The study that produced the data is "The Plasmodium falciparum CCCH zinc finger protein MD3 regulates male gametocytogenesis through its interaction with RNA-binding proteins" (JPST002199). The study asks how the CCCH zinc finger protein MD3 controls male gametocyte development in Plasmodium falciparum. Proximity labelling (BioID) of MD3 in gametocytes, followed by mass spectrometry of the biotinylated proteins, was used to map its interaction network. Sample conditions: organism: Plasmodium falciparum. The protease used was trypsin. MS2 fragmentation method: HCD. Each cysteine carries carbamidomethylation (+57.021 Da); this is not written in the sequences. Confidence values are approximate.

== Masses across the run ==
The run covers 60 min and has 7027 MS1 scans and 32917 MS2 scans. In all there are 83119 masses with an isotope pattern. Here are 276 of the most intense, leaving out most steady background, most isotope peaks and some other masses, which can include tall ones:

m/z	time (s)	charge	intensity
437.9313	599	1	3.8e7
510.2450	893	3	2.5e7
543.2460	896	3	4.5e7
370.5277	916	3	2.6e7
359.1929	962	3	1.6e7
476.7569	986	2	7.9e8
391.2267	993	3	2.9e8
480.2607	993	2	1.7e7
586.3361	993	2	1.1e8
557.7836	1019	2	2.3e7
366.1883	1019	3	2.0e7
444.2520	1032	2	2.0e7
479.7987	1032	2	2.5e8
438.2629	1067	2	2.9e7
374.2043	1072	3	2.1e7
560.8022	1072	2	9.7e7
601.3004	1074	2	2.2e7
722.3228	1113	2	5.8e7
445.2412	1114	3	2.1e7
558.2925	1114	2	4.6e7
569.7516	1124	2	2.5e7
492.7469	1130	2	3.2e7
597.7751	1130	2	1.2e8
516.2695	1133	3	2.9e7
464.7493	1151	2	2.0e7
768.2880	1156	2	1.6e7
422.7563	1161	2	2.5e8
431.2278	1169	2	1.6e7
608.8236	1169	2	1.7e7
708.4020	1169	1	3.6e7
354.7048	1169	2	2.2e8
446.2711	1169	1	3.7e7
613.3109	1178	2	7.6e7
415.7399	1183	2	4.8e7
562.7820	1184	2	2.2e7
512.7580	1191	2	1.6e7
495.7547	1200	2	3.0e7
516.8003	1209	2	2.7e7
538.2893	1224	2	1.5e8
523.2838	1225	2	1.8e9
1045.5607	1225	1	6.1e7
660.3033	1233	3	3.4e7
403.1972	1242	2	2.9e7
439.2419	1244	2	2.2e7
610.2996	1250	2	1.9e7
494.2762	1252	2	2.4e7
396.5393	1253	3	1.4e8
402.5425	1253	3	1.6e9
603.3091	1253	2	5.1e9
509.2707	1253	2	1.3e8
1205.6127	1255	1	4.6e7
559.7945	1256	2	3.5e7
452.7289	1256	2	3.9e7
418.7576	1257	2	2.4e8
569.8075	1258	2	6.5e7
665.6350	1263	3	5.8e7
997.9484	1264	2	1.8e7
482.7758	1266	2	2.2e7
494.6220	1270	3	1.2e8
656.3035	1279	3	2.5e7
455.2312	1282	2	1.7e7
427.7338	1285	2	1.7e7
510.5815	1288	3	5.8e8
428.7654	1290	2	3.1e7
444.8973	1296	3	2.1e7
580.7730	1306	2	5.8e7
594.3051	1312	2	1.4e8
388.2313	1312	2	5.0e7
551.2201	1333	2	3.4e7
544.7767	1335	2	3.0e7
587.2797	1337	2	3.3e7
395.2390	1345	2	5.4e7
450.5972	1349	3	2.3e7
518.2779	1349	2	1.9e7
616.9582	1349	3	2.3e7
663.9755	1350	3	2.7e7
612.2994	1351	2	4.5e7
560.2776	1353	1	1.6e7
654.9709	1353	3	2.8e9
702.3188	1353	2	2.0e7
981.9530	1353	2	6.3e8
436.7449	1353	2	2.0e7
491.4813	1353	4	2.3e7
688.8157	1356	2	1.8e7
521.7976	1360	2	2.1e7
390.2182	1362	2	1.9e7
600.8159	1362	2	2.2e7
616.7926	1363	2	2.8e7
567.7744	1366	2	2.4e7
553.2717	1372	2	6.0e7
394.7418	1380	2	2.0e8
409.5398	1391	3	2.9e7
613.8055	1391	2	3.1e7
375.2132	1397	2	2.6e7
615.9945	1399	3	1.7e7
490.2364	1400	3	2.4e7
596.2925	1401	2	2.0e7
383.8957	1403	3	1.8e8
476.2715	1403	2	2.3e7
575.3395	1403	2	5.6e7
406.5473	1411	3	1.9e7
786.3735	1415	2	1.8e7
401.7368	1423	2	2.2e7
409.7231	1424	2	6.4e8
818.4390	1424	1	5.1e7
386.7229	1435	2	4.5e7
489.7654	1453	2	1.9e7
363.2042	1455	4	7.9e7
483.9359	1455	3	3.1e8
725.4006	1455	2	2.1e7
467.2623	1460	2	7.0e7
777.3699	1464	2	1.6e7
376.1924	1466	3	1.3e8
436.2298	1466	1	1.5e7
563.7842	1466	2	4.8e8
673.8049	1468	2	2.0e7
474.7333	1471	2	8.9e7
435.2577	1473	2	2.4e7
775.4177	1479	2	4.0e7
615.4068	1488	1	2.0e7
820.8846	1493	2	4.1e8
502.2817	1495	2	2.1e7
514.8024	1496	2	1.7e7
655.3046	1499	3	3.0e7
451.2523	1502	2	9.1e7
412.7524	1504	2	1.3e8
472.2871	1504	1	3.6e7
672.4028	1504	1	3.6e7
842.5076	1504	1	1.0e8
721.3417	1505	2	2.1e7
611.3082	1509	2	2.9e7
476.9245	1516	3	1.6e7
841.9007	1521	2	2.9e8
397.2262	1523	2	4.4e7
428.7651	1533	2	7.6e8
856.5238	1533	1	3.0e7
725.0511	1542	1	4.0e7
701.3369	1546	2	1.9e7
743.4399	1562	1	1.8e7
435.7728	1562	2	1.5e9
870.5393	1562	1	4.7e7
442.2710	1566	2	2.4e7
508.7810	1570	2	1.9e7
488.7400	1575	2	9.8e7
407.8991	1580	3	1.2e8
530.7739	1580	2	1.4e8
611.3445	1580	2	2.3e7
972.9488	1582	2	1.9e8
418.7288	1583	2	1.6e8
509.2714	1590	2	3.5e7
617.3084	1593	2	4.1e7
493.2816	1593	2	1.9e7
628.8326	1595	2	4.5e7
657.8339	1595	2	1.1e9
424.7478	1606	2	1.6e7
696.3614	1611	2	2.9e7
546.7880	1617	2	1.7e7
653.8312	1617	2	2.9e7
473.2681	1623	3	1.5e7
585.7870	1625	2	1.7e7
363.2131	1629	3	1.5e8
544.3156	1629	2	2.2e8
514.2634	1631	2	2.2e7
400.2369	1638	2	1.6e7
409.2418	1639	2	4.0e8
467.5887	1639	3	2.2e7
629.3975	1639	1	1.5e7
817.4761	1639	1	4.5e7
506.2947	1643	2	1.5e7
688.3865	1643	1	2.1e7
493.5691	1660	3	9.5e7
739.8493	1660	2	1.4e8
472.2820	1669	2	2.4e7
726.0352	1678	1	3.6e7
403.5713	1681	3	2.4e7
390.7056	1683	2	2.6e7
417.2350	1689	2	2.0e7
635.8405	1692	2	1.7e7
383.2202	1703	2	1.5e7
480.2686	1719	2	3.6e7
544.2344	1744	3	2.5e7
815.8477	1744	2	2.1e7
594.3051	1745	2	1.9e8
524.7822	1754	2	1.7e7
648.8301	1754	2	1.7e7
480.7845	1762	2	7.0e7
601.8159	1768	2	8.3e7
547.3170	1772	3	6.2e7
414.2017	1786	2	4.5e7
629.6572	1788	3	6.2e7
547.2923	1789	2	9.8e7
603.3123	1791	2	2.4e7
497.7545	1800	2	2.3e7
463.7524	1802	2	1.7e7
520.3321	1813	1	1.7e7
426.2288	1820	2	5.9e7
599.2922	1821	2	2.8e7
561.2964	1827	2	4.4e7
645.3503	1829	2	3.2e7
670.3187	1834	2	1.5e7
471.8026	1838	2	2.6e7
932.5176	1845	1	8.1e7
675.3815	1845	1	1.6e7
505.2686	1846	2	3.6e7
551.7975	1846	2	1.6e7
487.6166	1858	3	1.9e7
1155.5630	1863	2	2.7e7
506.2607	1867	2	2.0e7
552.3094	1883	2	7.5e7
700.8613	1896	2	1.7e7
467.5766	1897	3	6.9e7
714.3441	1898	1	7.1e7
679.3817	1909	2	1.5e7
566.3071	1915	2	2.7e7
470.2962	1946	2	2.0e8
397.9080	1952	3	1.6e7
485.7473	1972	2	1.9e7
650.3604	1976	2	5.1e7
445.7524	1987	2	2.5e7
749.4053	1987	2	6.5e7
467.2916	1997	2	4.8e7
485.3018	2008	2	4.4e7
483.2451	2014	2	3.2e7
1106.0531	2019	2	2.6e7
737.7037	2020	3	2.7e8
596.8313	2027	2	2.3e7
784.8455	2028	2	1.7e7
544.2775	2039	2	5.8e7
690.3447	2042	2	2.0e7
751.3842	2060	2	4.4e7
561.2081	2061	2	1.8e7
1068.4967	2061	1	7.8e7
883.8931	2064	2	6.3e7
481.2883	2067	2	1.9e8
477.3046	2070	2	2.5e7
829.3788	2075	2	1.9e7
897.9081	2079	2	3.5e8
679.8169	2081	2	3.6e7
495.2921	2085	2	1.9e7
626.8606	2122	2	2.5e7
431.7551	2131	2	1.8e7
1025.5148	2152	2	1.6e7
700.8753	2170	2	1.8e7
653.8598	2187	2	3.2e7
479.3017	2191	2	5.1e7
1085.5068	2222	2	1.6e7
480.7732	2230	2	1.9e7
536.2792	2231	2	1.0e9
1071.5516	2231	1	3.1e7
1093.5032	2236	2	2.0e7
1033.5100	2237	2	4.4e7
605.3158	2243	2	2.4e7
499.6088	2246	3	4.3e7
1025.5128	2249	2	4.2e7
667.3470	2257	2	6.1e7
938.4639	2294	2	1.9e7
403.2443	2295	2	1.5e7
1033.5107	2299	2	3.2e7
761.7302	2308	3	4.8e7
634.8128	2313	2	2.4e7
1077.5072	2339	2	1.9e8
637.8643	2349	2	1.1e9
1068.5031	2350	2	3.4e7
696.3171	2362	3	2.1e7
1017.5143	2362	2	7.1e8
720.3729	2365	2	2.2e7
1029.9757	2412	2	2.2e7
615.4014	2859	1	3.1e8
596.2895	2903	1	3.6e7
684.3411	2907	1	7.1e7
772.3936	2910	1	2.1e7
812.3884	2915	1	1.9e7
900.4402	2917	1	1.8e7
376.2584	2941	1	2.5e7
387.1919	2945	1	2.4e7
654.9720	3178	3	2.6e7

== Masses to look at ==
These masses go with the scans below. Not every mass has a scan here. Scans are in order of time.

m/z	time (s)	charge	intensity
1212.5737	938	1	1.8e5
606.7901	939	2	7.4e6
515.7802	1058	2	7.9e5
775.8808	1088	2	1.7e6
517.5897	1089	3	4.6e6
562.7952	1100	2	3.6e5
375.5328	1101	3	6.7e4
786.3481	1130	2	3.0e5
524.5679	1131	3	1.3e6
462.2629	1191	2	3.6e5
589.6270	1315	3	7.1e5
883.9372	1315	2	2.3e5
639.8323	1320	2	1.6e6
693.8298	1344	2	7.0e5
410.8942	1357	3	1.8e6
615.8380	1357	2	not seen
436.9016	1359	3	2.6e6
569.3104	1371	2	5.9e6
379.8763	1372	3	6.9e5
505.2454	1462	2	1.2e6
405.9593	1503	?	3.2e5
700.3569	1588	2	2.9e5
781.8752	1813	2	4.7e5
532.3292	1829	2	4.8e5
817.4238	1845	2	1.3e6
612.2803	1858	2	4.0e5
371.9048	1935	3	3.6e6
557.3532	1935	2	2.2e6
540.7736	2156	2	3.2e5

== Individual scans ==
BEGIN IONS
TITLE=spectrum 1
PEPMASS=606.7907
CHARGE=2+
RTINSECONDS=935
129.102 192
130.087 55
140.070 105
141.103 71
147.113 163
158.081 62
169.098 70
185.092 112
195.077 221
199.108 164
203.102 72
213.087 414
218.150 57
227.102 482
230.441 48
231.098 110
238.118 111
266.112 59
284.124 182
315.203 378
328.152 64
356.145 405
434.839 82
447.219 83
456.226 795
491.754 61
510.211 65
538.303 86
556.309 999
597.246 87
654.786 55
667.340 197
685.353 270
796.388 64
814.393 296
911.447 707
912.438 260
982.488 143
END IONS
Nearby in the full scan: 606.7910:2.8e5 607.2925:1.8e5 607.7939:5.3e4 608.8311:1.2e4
What it could be:
  ETAPEEPGSPAK (0.99)
Peaks accounted for:
ion	m/z
y1-H2O	129.10
y1-NH3	130.09
int. AP-CO	141.10
y1	147.11
int. AP	169.10
int. SP	185.09
int. PE-CO	199.11
a2	203.10
b2-H2O	213.09
y2	218.15
int. PE	227.10
b2	231.10
b3-H2O	284.12
y3	315.20
int. PEE	356.15
y9-H2O++	447.22
y9++	456.23
y6-H2O	538.30
y6	556.31
y7-H2O	667.34
y7	685.35
y8-H2O	796.39
y8	814.39
y9	911.45
y10	982.49

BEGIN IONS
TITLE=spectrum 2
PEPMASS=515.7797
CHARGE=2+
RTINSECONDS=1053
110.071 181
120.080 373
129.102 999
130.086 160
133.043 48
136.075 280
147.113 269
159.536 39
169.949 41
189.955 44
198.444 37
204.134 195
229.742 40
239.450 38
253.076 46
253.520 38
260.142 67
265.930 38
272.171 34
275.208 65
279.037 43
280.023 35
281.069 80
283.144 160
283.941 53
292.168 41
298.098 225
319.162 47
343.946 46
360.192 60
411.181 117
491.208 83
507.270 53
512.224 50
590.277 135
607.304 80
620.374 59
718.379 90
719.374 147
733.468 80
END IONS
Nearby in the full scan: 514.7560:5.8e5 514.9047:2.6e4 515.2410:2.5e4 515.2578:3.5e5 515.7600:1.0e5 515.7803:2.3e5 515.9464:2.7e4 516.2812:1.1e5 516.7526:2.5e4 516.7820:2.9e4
What it could be:
  CHLTIMKK (0.99)
Peaks accounted for:
ion	m/z
imm. H	110.07
y1-H2O	129.10
y1-NH3	130.09
a1	133.04
y1	147.11
y2	275.21
b2	298.10
b3	411.18
parent-NH3++	507.27
b4	512.22
b5-H2O	607.30
y5	620.37
y6	733.47

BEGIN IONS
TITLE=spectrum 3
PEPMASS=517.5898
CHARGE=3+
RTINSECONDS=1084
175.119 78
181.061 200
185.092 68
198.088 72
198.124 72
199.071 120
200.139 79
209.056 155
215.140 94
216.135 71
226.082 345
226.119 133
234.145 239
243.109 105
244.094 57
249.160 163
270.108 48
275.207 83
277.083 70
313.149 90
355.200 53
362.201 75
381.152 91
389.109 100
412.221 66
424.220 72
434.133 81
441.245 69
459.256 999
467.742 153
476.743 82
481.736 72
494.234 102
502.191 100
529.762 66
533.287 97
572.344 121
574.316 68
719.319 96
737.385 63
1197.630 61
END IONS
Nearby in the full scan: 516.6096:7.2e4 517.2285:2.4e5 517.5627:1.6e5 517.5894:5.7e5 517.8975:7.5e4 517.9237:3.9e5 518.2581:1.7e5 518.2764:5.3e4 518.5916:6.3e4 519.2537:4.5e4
What it could be:
  ENQNIENHIPQSK (0.99)
Peaks accounted for:
ion	m/z
int. PQ-CO	198.12
y2-H2O	216.14
b2-H2O	226.08
int. PQ	226.12
y2	234.15
int. NQ	243.11
b2	244.09
int. PQS	313.15
y6++	355.20
y3	362.20
int. ENH	381.15
y7++	412.22
y4-H2O	441.25
y4	459.26
y8-H2O++	467.74
y8++	476.74
int. IENH	494.23
y9++	533.29
y5	572.34

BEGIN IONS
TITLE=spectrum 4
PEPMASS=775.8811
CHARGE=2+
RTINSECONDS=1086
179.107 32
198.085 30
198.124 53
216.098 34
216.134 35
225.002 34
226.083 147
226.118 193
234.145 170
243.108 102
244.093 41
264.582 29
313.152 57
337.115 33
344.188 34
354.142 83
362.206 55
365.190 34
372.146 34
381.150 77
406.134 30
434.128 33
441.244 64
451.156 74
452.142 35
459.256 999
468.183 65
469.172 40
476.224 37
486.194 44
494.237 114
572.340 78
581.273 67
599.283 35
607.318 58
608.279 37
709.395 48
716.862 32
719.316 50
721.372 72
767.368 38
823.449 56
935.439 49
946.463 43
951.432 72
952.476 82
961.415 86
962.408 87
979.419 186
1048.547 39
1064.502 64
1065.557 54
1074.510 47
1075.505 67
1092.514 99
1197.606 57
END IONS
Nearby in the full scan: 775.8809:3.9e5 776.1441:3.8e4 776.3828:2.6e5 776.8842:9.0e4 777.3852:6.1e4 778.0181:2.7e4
Same neutral mass as scan 3, in a different charge state and at about the same time. Recurring here: that scan's b2, y2, y3, y4 and y5.
What it could be:
  ENQNIENHIPQSK (0.99)
Peaks accounted for:
ion	m/z
int. PQ-CO	198.12
a2	216.10
y2-H2O	216.13
b2-H2O	226.08
int. PQ	226.12
y2	234.15
int. NQ	243.11
b2	244.09
int. PQS	313.15
y3-H2O	344.19
b3-H2O	354.14
y3	362.21
int. NHI	365.19
b3	372.15
int. ENH	381.15
y4-H2O	441.24
y4	459.26
b4-H2O	468.18
b4-NH3	469.17
b4	486.19
int. IENH	494.24
y5	572.34
b5-H2O	581.27
b5	599.28
y6	709.40
parent-NH3++	767.37
y7	823.45
y8-NH3	935.44
a8	951.43
y8	952.48
b8-H2O	961.42
b8-NH3	962.41
b8	979.42
y9-NH3	1048.55
y9	1065.56
b9-H2O	1074.51
b9	1092.51

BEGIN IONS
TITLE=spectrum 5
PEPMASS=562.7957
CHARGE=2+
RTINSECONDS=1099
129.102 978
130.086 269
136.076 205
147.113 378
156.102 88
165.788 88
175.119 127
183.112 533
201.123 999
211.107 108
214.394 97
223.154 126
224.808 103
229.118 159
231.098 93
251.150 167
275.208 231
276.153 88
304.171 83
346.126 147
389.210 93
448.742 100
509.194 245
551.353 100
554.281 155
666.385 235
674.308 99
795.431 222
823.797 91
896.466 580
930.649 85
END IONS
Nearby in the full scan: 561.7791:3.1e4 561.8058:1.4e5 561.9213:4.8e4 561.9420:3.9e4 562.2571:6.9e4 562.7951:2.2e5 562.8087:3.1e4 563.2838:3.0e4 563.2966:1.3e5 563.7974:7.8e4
What it could be:
  EVTEDYIKK (0.99)
Peaks accounted for:
ion	m/z
y1-H2O	129.10
y1-NH3	130.09
imm. Y	136.08
y1	147.11
a2	201.12
b2-H2O	211.11
b2	229.12
int. TE	231.10
y2	275.21
int. TED	346.13
y6-H2O++	389.21
y7++	448.74
y4	551.35
parent-NH3++	554.28
y5	666.39
y6	795.43
y7	896.47

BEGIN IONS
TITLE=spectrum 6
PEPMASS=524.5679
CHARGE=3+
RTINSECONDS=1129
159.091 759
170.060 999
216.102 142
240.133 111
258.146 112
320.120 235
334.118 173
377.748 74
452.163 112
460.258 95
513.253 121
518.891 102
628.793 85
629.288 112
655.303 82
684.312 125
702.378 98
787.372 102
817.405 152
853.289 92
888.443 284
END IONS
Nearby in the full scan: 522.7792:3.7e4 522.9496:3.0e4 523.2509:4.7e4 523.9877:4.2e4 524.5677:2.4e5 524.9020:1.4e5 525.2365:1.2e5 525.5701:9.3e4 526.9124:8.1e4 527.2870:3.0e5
What it could be:
  WECAHADIEQGQK (0.99)
Peaks accounted for:
ion	m/z
imm. W	159.09
y2-NH3	258.15
y4	460.26
y9++	513.25
parent-NH3+++	518.89
y11++	628.79
y12-H2O++	684.31
y6	702.38
y7	817.41
y8	888.44

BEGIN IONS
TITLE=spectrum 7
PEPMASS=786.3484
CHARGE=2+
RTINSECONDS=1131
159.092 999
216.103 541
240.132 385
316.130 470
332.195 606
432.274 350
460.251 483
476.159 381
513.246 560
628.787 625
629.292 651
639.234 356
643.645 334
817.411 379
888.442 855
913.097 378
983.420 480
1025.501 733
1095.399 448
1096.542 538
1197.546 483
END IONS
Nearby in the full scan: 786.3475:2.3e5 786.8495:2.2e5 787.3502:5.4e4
Same neutral mass as scan 6, in a different charge state and at about the same time. The peaks in common include that scan's y4, y7, y8, y9++ and y11++.
What it could be:
  WECAHADIEQGQK (0.99)
Peaks accounted for:
ion	m/z
imm. W	159.09
b2	316.13
y3	332.20
y4	460.25
b3	476.16
y9++	513.25
y11++	628.79
y11++ iso1	629.29
y7	817.41
y8	888.44
b8	983.42
y9	1025.50
y10	1096.54

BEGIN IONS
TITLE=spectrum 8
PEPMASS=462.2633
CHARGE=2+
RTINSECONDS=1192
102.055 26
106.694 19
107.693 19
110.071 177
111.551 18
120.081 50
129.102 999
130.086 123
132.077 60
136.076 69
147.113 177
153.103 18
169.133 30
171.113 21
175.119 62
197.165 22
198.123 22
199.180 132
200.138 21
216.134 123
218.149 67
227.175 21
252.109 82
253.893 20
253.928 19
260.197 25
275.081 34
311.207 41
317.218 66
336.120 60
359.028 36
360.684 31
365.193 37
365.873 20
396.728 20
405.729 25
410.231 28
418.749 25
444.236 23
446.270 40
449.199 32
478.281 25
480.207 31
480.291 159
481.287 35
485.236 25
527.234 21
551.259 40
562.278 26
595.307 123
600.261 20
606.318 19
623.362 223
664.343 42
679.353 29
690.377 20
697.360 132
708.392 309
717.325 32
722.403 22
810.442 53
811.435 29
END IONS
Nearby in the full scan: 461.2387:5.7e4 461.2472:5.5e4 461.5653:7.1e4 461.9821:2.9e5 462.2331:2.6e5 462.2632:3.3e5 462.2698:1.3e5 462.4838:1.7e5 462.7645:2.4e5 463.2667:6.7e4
What it could be:
  SKIDYGLK (0.99)
Peaks accounted for:
ion	m/z
y1-H2O	129.10
y1-NH3	130.09
imm. Y	136.08
y1	147.11
b2-H2O	198.12
b2	216.13
y2	260.20
b3-H2O	311.21
y3	317.22
int. DYG	336.12
y7-NH3++	410.23
y7++	418.75
y5	595.31
y6-H2O	690.38
y6	708.39

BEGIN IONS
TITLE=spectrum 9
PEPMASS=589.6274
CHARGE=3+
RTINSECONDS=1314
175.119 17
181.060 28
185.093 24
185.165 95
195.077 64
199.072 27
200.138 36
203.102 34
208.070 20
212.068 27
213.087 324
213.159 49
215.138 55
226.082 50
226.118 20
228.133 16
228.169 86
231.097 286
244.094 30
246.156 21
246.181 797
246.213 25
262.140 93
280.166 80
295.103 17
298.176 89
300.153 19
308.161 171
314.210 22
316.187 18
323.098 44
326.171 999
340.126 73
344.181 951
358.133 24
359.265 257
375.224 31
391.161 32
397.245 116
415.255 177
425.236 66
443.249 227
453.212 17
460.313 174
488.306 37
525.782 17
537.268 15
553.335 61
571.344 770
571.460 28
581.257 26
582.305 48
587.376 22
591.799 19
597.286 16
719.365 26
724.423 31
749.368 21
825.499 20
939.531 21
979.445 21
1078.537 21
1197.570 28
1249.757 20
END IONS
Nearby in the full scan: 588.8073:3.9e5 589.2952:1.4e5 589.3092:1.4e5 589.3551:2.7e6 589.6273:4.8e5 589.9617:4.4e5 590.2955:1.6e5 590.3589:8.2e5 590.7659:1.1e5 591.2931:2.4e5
What it could be:
  ENNLNNENTHVIIDK (0.90)
Peaks accounted for:
ion	m/z
b2-H2O	226.08
b2	244.09
y2	262.14
b3-H2O	340.13
b3	358.13
y3	375.22
b4-H2O	453.21
y4	488.31
y9-H2O++	525.78
y5	587.38
y10++	591.80
y6	724.42
y7	825.50
y8	939.53

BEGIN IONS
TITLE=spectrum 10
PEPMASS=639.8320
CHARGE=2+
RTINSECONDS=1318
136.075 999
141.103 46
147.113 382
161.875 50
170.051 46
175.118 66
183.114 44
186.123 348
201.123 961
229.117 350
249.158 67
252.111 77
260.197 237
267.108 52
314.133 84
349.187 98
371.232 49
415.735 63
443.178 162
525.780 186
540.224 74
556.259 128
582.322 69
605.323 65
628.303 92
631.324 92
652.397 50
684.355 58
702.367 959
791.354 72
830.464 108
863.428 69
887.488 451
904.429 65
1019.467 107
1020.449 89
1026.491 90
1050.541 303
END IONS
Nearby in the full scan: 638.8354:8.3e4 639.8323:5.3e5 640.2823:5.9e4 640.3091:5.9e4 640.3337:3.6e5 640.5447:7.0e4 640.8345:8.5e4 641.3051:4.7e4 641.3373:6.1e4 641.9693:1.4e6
What it could be:
  DLYGKPSEELK (0.99)
Peaks accounted for:
ion	m/z
imm. Y	136.08
y1	147.11
int. GK	186.12
a2	201.12
b2	229.12
y2	260.20
int. PSE	314.13
int. YGK	349.19
y3-H2O	371.23
y7++	415.74
int. PSEE	443.18
y9++	525.78
int. PSEEL	556.26
y10++	582.32
y5	605.32
parent-NH3++	631.32
y6-H2O	684.36
y6	702.37
y7	830.46
y8	887.49
b9	1019.47
y9	1050.54

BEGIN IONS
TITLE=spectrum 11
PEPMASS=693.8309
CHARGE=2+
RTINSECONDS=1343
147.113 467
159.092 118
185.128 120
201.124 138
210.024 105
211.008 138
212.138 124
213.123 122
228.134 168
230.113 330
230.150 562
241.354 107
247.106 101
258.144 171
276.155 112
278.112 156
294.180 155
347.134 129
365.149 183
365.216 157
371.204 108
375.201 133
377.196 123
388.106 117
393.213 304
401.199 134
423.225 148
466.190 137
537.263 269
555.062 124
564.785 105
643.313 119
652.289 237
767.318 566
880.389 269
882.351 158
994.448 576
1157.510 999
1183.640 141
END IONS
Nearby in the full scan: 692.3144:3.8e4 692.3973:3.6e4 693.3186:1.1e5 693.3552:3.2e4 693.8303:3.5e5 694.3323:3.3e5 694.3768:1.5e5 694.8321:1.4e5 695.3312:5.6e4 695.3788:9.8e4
What it could be:
  TKYNIDDNFEK (0.99)
Peaks accounted for:
ion	m/z
y1	147.11
b2-H2O	212.14
b2-NH3	213.12
int. NI	228.13
b2	230.15
y2-H2O	258.14
y2	276.16
int. YN	278.11
a3	365.22
b3-H2O	375.20
b3	393.21
y3	423.23
y4	537.26
y10++	643.31
y5	652.29
y6	767.32
y8	994.45
y9	1157.51

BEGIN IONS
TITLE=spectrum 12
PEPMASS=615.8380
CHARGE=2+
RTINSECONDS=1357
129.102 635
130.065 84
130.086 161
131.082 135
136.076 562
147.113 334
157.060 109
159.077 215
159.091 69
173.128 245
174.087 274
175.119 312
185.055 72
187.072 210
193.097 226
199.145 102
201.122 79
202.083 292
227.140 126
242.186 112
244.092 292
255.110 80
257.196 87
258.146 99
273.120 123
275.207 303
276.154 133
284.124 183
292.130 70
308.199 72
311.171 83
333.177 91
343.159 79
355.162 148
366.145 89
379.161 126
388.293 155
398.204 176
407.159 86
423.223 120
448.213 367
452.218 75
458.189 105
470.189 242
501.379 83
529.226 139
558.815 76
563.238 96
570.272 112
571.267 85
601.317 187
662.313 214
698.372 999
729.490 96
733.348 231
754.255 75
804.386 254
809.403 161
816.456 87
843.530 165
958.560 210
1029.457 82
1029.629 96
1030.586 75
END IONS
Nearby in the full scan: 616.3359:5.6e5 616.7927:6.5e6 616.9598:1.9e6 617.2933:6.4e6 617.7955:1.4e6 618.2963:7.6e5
What it could be:
  NSADNIDIIKK (0.99)
Peaks accounted for:
ion	m/z
y1-H2O	129.10
y1-NH3	130.09
y1	147.11
a2	174.09
b2-NH3	185.06
b2	202.08
b3-H2O	255.11
y2-H2O	257.20
b3	273.12
y2	275.21
int. DNI	343.16
y3	388.29
int. DNID	458.19
y4	501.38
y10++	558.82
y6	729.49
y7	843.53
y8	958.56
Likely interfering peptide: DAGYQPPLDEK [z=2] - b2 187.07, b3 244.09, y2 276.15, b4 407.16, y5 601.32, y6 698.37

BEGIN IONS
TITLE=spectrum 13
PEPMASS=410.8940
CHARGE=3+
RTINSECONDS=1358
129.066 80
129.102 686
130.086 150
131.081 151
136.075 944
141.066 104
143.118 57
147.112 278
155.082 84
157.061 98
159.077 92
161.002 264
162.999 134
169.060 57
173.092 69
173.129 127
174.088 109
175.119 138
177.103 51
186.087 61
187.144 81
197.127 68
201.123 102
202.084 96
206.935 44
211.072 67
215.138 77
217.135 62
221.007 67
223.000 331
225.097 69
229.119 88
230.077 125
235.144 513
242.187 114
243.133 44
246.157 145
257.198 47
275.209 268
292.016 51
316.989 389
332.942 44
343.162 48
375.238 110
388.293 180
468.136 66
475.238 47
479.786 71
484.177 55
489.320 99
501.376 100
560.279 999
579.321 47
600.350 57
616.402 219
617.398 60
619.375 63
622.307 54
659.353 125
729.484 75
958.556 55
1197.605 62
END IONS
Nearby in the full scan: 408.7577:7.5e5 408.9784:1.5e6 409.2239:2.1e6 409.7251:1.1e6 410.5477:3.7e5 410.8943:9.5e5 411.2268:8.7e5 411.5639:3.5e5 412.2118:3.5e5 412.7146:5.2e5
Same neutral mass as scan 12, at another charge and at about the same time. The peaks in common include scan 12's b2, y1, y2, y3, y4, y6 and y8.
What it could be:
  NSADNIDIIKK (0.99)
Peaks accounted for:
ion	m/z
y1-H2O	129.10
y1-NH3	130.09
y1	147.11
a2	174.09
b2	202.08
y2-H2O	257.20
y2	275.21
y3	388.29
y8++	479.79
b5-H2O	484.18
y4	501.38
y5	616.40
y6	729.48
y8	958.56

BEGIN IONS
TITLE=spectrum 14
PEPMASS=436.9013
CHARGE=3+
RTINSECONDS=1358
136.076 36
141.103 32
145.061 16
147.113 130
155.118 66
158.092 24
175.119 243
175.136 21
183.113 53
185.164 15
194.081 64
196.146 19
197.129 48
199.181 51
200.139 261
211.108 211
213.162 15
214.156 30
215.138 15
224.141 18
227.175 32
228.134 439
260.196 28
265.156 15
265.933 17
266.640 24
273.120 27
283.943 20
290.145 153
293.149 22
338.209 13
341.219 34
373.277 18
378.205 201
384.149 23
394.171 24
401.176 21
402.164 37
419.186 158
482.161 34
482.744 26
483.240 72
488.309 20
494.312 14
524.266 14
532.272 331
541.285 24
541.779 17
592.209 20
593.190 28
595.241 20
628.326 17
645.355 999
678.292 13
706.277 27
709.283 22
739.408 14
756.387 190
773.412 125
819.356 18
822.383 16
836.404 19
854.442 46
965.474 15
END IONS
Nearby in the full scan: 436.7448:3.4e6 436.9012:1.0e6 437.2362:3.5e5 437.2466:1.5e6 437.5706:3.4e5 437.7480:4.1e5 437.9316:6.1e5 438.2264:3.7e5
What it could be:
  NIVQDNHDIIK (0.99)
Peaks accounted for:
ion	m/z
y1	147.11
a2	200.14
b2-NH3	211.11
b2	228.13
y2	260.20
int. IVQ	341.22
y3	373.28
int. DNHD	482.16
y8-H2O++	482.74
y8-NH3++	483.24
y4	488.31
y9++	541.29
y6	739.41
y7	854.44
y8-NH3	965.47

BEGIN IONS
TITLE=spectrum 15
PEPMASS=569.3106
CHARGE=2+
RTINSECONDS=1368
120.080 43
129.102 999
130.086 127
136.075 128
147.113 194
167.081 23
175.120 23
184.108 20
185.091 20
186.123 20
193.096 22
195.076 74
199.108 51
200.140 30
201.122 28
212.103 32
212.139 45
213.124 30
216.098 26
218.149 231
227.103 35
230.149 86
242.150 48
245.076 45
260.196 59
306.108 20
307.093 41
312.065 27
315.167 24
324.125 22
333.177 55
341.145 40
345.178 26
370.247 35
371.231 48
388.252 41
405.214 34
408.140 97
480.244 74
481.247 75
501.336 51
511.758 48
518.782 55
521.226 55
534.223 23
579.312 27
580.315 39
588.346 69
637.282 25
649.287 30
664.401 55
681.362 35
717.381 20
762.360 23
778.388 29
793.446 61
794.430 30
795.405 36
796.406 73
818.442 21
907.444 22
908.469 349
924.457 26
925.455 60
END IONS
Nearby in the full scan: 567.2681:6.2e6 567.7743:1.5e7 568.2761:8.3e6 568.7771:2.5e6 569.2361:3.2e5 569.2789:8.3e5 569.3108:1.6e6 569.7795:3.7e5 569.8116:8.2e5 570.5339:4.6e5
What it could be:
  TKDEYLQLK (0.99)
Peaks accounted for:
ion	m/z
y1-H2O	129.10
y1-NH3	130.09
imm. Y	136.08
y1	147.11
b2-H2O	212.14
b2-NH3	213.12
b2	230.15
y2	260.20
b3	345.18
y3-NH3	371.23
y3	388.25
int. YLQ	405.21
int. DEY	408.14
y4	501.34
y8++	518.78
int. DEYL	521.23
b5	637.28
y5	664.40
y6	793.45
y7	908.47
Likely interfering peptide: NPENTVFDAK [z=2] - b2 212.10, y2 218.15, y3 333.18, b3 341.15, y4 480.24, y5 579.31

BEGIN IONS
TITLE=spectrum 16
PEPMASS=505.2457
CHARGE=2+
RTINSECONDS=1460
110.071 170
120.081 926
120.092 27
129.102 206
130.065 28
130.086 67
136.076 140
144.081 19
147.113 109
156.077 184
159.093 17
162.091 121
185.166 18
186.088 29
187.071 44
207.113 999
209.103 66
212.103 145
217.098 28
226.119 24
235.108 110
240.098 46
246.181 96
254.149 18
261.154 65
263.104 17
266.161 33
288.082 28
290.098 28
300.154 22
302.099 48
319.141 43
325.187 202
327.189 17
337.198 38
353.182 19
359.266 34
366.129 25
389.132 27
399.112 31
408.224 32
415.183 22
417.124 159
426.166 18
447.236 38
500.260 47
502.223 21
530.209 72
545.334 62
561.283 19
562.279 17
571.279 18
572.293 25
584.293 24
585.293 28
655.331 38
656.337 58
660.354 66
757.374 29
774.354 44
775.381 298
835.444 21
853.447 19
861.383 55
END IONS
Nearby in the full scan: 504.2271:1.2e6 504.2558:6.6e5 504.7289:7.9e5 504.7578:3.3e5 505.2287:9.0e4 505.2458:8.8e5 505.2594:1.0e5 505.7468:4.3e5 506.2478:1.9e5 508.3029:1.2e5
What it could be:
  SFDDGEIVK (0.99)
Peaks accounted for:
ion	m/z
imm. F	120.08
y1-H2O	129.10
y1-NH3	130.09
y1	147.11
int. GE	187.07
a2	207.11
b2-H2O	217.10
b2	235.11
y2	246.18
int. FD	263.10
int. DDG	288.08
int. GEI	300.15
int. DGE	302.10
y3	359.27
int. DGEI	415.18
int. DDGE	417.12
y5	545.33
y6	660.35
y7-H2O	757.37
y7	775.38

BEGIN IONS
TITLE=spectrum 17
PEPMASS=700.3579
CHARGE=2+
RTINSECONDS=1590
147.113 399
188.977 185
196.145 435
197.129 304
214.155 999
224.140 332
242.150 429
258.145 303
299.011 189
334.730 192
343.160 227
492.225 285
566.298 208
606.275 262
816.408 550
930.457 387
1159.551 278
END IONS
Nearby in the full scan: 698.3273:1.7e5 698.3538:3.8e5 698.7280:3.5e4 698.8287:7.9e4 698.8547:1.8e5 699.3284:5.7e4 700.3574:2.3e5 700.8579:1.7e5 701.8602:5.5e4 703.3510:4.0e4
What it could be:
  QIIDNPINTDEK (0.99)
Peaks accounted for:
ion	m/z
y1	147.11
a2	214.16
b2-H2O	224.14
b2	242.15
y2-H2O	258.15
int. IDN	343.16
y4	492.23
b5-H2O	566.30
y5	606.28
y7	816.41
y8	930.46

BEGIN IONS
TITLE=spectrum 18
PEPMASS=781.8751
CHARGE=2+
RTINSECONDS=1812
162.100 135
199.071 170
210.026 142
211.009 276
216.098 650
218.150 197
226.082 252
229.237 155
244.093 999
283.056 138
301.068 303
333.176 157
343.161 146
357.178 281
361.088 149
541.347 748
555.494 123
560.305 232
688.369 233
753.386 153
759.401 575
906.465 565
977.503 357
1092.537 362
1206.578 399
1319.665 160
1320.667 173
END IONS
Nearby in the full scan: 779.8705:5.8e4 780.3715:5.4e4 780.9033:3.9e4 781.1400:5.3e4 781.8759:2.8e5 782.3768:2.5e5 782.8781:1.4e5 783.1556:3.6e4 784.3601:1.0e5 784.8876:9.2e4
What it could be:
  NELNDAFAQNLDAK (0.99)
Peaks accounted for:
ion	m/z
a2	216.10
y2	218.15
b2-H2O	226.08
b2	244.09
y3	333.18
int. LND	343.16
b3	357.18
y5	560.31
y6	688.37
y7	759.40
y8	906.47
y9	977.50
y10	1092.54
y11	1206.58
y12	1319.67
y12 iso1	1320.67

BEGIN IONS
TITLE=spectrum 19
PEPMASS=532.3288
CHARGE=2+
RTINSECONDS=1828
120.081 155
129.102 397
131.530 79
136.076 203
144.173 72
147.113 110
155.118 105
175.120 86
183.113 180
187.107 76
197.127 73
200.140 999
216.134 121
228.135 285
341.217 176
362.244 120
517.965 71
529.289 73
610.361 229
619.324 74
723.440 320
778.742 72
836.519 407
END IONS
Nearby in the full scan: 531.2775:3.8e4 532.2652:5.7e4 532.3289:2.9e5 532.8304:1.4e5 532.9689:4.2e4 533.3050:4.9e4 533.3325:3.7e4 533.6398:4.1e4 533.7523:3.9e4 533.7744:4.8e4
What it could be:
  NLLITFSKK (0.99)
Peaks accounted for:
ion	m/z
imm. F	120.08
y1-H2O	129.10
y1	147.11
a2	200.14
int. SK	216.13
b2	228.14
b3	341.22
y3	362.24
y5	610.36
y6	723.44
y7	836.52

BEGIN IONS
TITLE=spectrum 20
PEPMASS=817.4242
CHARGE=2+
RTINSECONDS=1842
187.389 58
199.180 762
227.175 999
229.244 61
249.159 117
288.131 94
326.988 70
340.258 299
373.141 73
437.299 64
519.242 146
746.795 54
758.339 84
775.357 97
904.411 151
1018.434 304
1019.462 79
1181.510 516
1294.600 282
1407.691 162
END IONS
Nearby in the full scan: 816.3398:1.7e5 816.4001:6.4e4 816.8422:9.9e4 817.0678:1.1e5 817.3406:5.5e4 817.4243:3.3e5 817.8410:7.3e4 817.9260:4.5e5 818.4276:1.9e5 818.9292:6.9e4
What it could be:
  ILILYNEQQNEEK (0.99)
Peaks accounted for:
ion	m/z
a2	199.18
b2	227.18
b3	340.26
y4	519.24
y6-NH3	758.34
y6	775.36
y7	904.41
y8	1018.43
y9	1181.51
y10	1294.60
y11	1407.69

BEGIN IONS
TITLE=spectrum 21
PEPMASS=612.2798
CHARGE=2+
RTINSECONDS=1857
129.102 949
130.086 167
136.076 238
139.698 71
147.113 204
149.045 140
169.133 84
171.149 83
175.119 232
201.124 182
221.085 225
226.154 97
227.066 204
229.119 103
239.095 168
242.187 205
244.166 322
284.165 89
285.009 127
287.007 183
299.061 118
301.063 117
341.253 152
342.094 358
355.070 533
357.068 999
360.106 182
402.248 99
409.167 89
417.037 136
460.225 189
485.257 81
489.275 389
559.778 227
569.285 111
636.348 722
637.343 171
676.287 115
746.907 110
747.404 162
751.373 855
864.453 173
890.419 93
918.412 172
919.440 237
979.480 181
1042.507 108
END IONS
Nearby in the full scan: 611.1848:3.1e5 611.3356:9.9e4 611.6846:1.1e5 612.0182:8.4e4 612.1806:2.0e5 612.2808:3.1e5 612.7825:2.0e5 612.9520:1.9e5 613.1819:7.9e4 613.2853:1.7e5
What it could be:
  EDDLDFSNLR (0.99)
Peaks accounted for:
ion	m/z
y1	175.12
b2-H2O	227.07
b3-H2O	342.09
b3	360.11
y3	402.25
y4	489.28
y5	636.35
y6	751.37
y7	864.45
y8	979.48

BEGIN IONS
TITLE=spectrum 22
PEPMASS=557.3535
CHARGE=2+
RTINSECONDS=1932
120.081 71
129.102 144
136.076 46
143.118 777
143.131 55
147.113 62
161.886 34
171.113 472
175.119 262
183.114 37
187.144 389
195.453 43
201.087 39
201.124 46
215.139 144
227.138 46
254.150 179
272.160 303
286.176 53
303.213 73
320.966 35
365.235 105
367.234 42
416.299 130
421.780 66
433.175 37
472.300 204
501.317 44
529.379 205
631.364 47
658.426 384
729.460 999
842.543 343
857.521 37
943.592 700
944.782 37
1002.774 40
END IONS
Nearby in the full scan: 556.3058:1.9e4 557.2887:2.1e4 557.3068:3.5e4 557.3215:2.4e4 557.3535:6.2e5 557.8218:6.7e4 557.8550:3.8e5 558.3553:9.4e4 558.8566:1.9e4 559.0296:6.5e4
What it could be:
  AVTLAEIIKR (0.99)
Peaks accounted for:
ion	m/z
a2	143.12
b2	171.11
y1	175.12
int. VT-H2O	183.11
int. TL-CO	187.14
int. AE	201.09
int. VT	201.12
int. TL	215.14
b3-H2O	254.15
b3	272.16
int. TLA	286.18
y2	303.21
y6++	365.24
b4-H2O	367.23
y3	416.30
y7++	421.78
y8++	472.30
y4	529.38
y5	658.43
y6	729.46
y7	842.54
y8	943.59

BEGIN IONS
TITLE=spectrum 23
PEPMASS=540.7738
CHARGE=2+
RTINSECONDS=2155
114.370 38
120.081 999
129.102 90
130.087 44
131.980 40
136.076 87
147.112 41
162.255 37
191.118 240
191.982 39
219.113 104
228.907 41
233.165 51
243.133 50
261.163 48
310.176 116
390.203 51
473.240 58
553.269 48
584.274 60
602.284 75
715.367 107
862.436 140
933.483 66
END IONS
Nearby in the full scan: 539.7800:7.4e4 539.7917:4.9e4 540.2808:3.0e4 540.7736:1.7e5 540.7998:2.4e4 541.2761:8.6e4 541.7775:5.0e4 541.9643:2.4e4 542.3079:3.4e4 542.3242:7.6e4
What it could be:
  FAFIEYYK (0.99)
Peaks accounted for:
ion	m/z
imm. F	120.08
y1-H2O	129.10
y1-NH3	130.09
imm. Y	136.08
y1	147.11
a2	191.12
b2	219.11
int. IE	243.13
y2	310.18
int. FIE	390.20
y3	473.24
int. FIEY	553.27
y4-H2O	584.27
y4	602.28
y5	715.37
y6	862.44

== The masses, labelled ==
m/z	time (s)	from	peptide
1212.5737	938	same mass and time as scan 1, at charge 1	ETAPEEPGSPAK
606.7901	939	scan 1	ETAPEEPGSPAK
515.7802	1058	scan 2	CHLTIMKK
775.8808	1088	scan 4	ENQNIENHIPQSK
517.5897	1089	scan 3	ENQNIENHIPQSK
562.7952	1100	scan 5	EVTEDYIKK
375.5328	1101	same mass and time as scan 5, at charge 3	EVTEDYIKK
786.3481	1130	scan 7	WECAHADIEQGQK
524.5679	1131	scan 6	WECAHADIEQGQK
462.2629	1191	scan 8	SKIDYGLK
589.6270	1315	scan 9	ENNLNNENTHVIIDK
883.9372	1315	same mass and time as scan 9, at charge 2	ENNLNNENTHVIIDK
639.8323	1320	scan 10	DLYGKPSEELK
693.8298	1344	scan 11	TKYNIDDNFEK
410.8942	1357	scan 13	NSADNIDIIKK
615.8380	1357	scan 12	NSADNIDIIKK
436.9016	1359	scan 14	NIVQDNHDIIK
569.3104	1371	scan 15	TKDEYLQLK
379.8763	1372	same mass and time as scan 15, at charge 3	TKDEYLQLK
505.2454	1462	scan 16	SFDDGEIVK
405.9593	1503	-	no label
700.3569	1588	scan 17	QIIDNPINTDEK
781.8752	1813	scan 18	NELNDAFAQNLDAK
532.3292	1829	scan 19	NLLITFSKK
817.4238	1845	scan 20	ILILYNEQQNEEK
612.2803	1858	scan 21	EDDLDFSNLR
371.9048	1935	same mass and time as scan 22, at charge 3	AVTLAEIIKR
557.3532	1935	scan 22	AVTLAEIIKR
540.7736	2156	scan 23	FAFIEYYK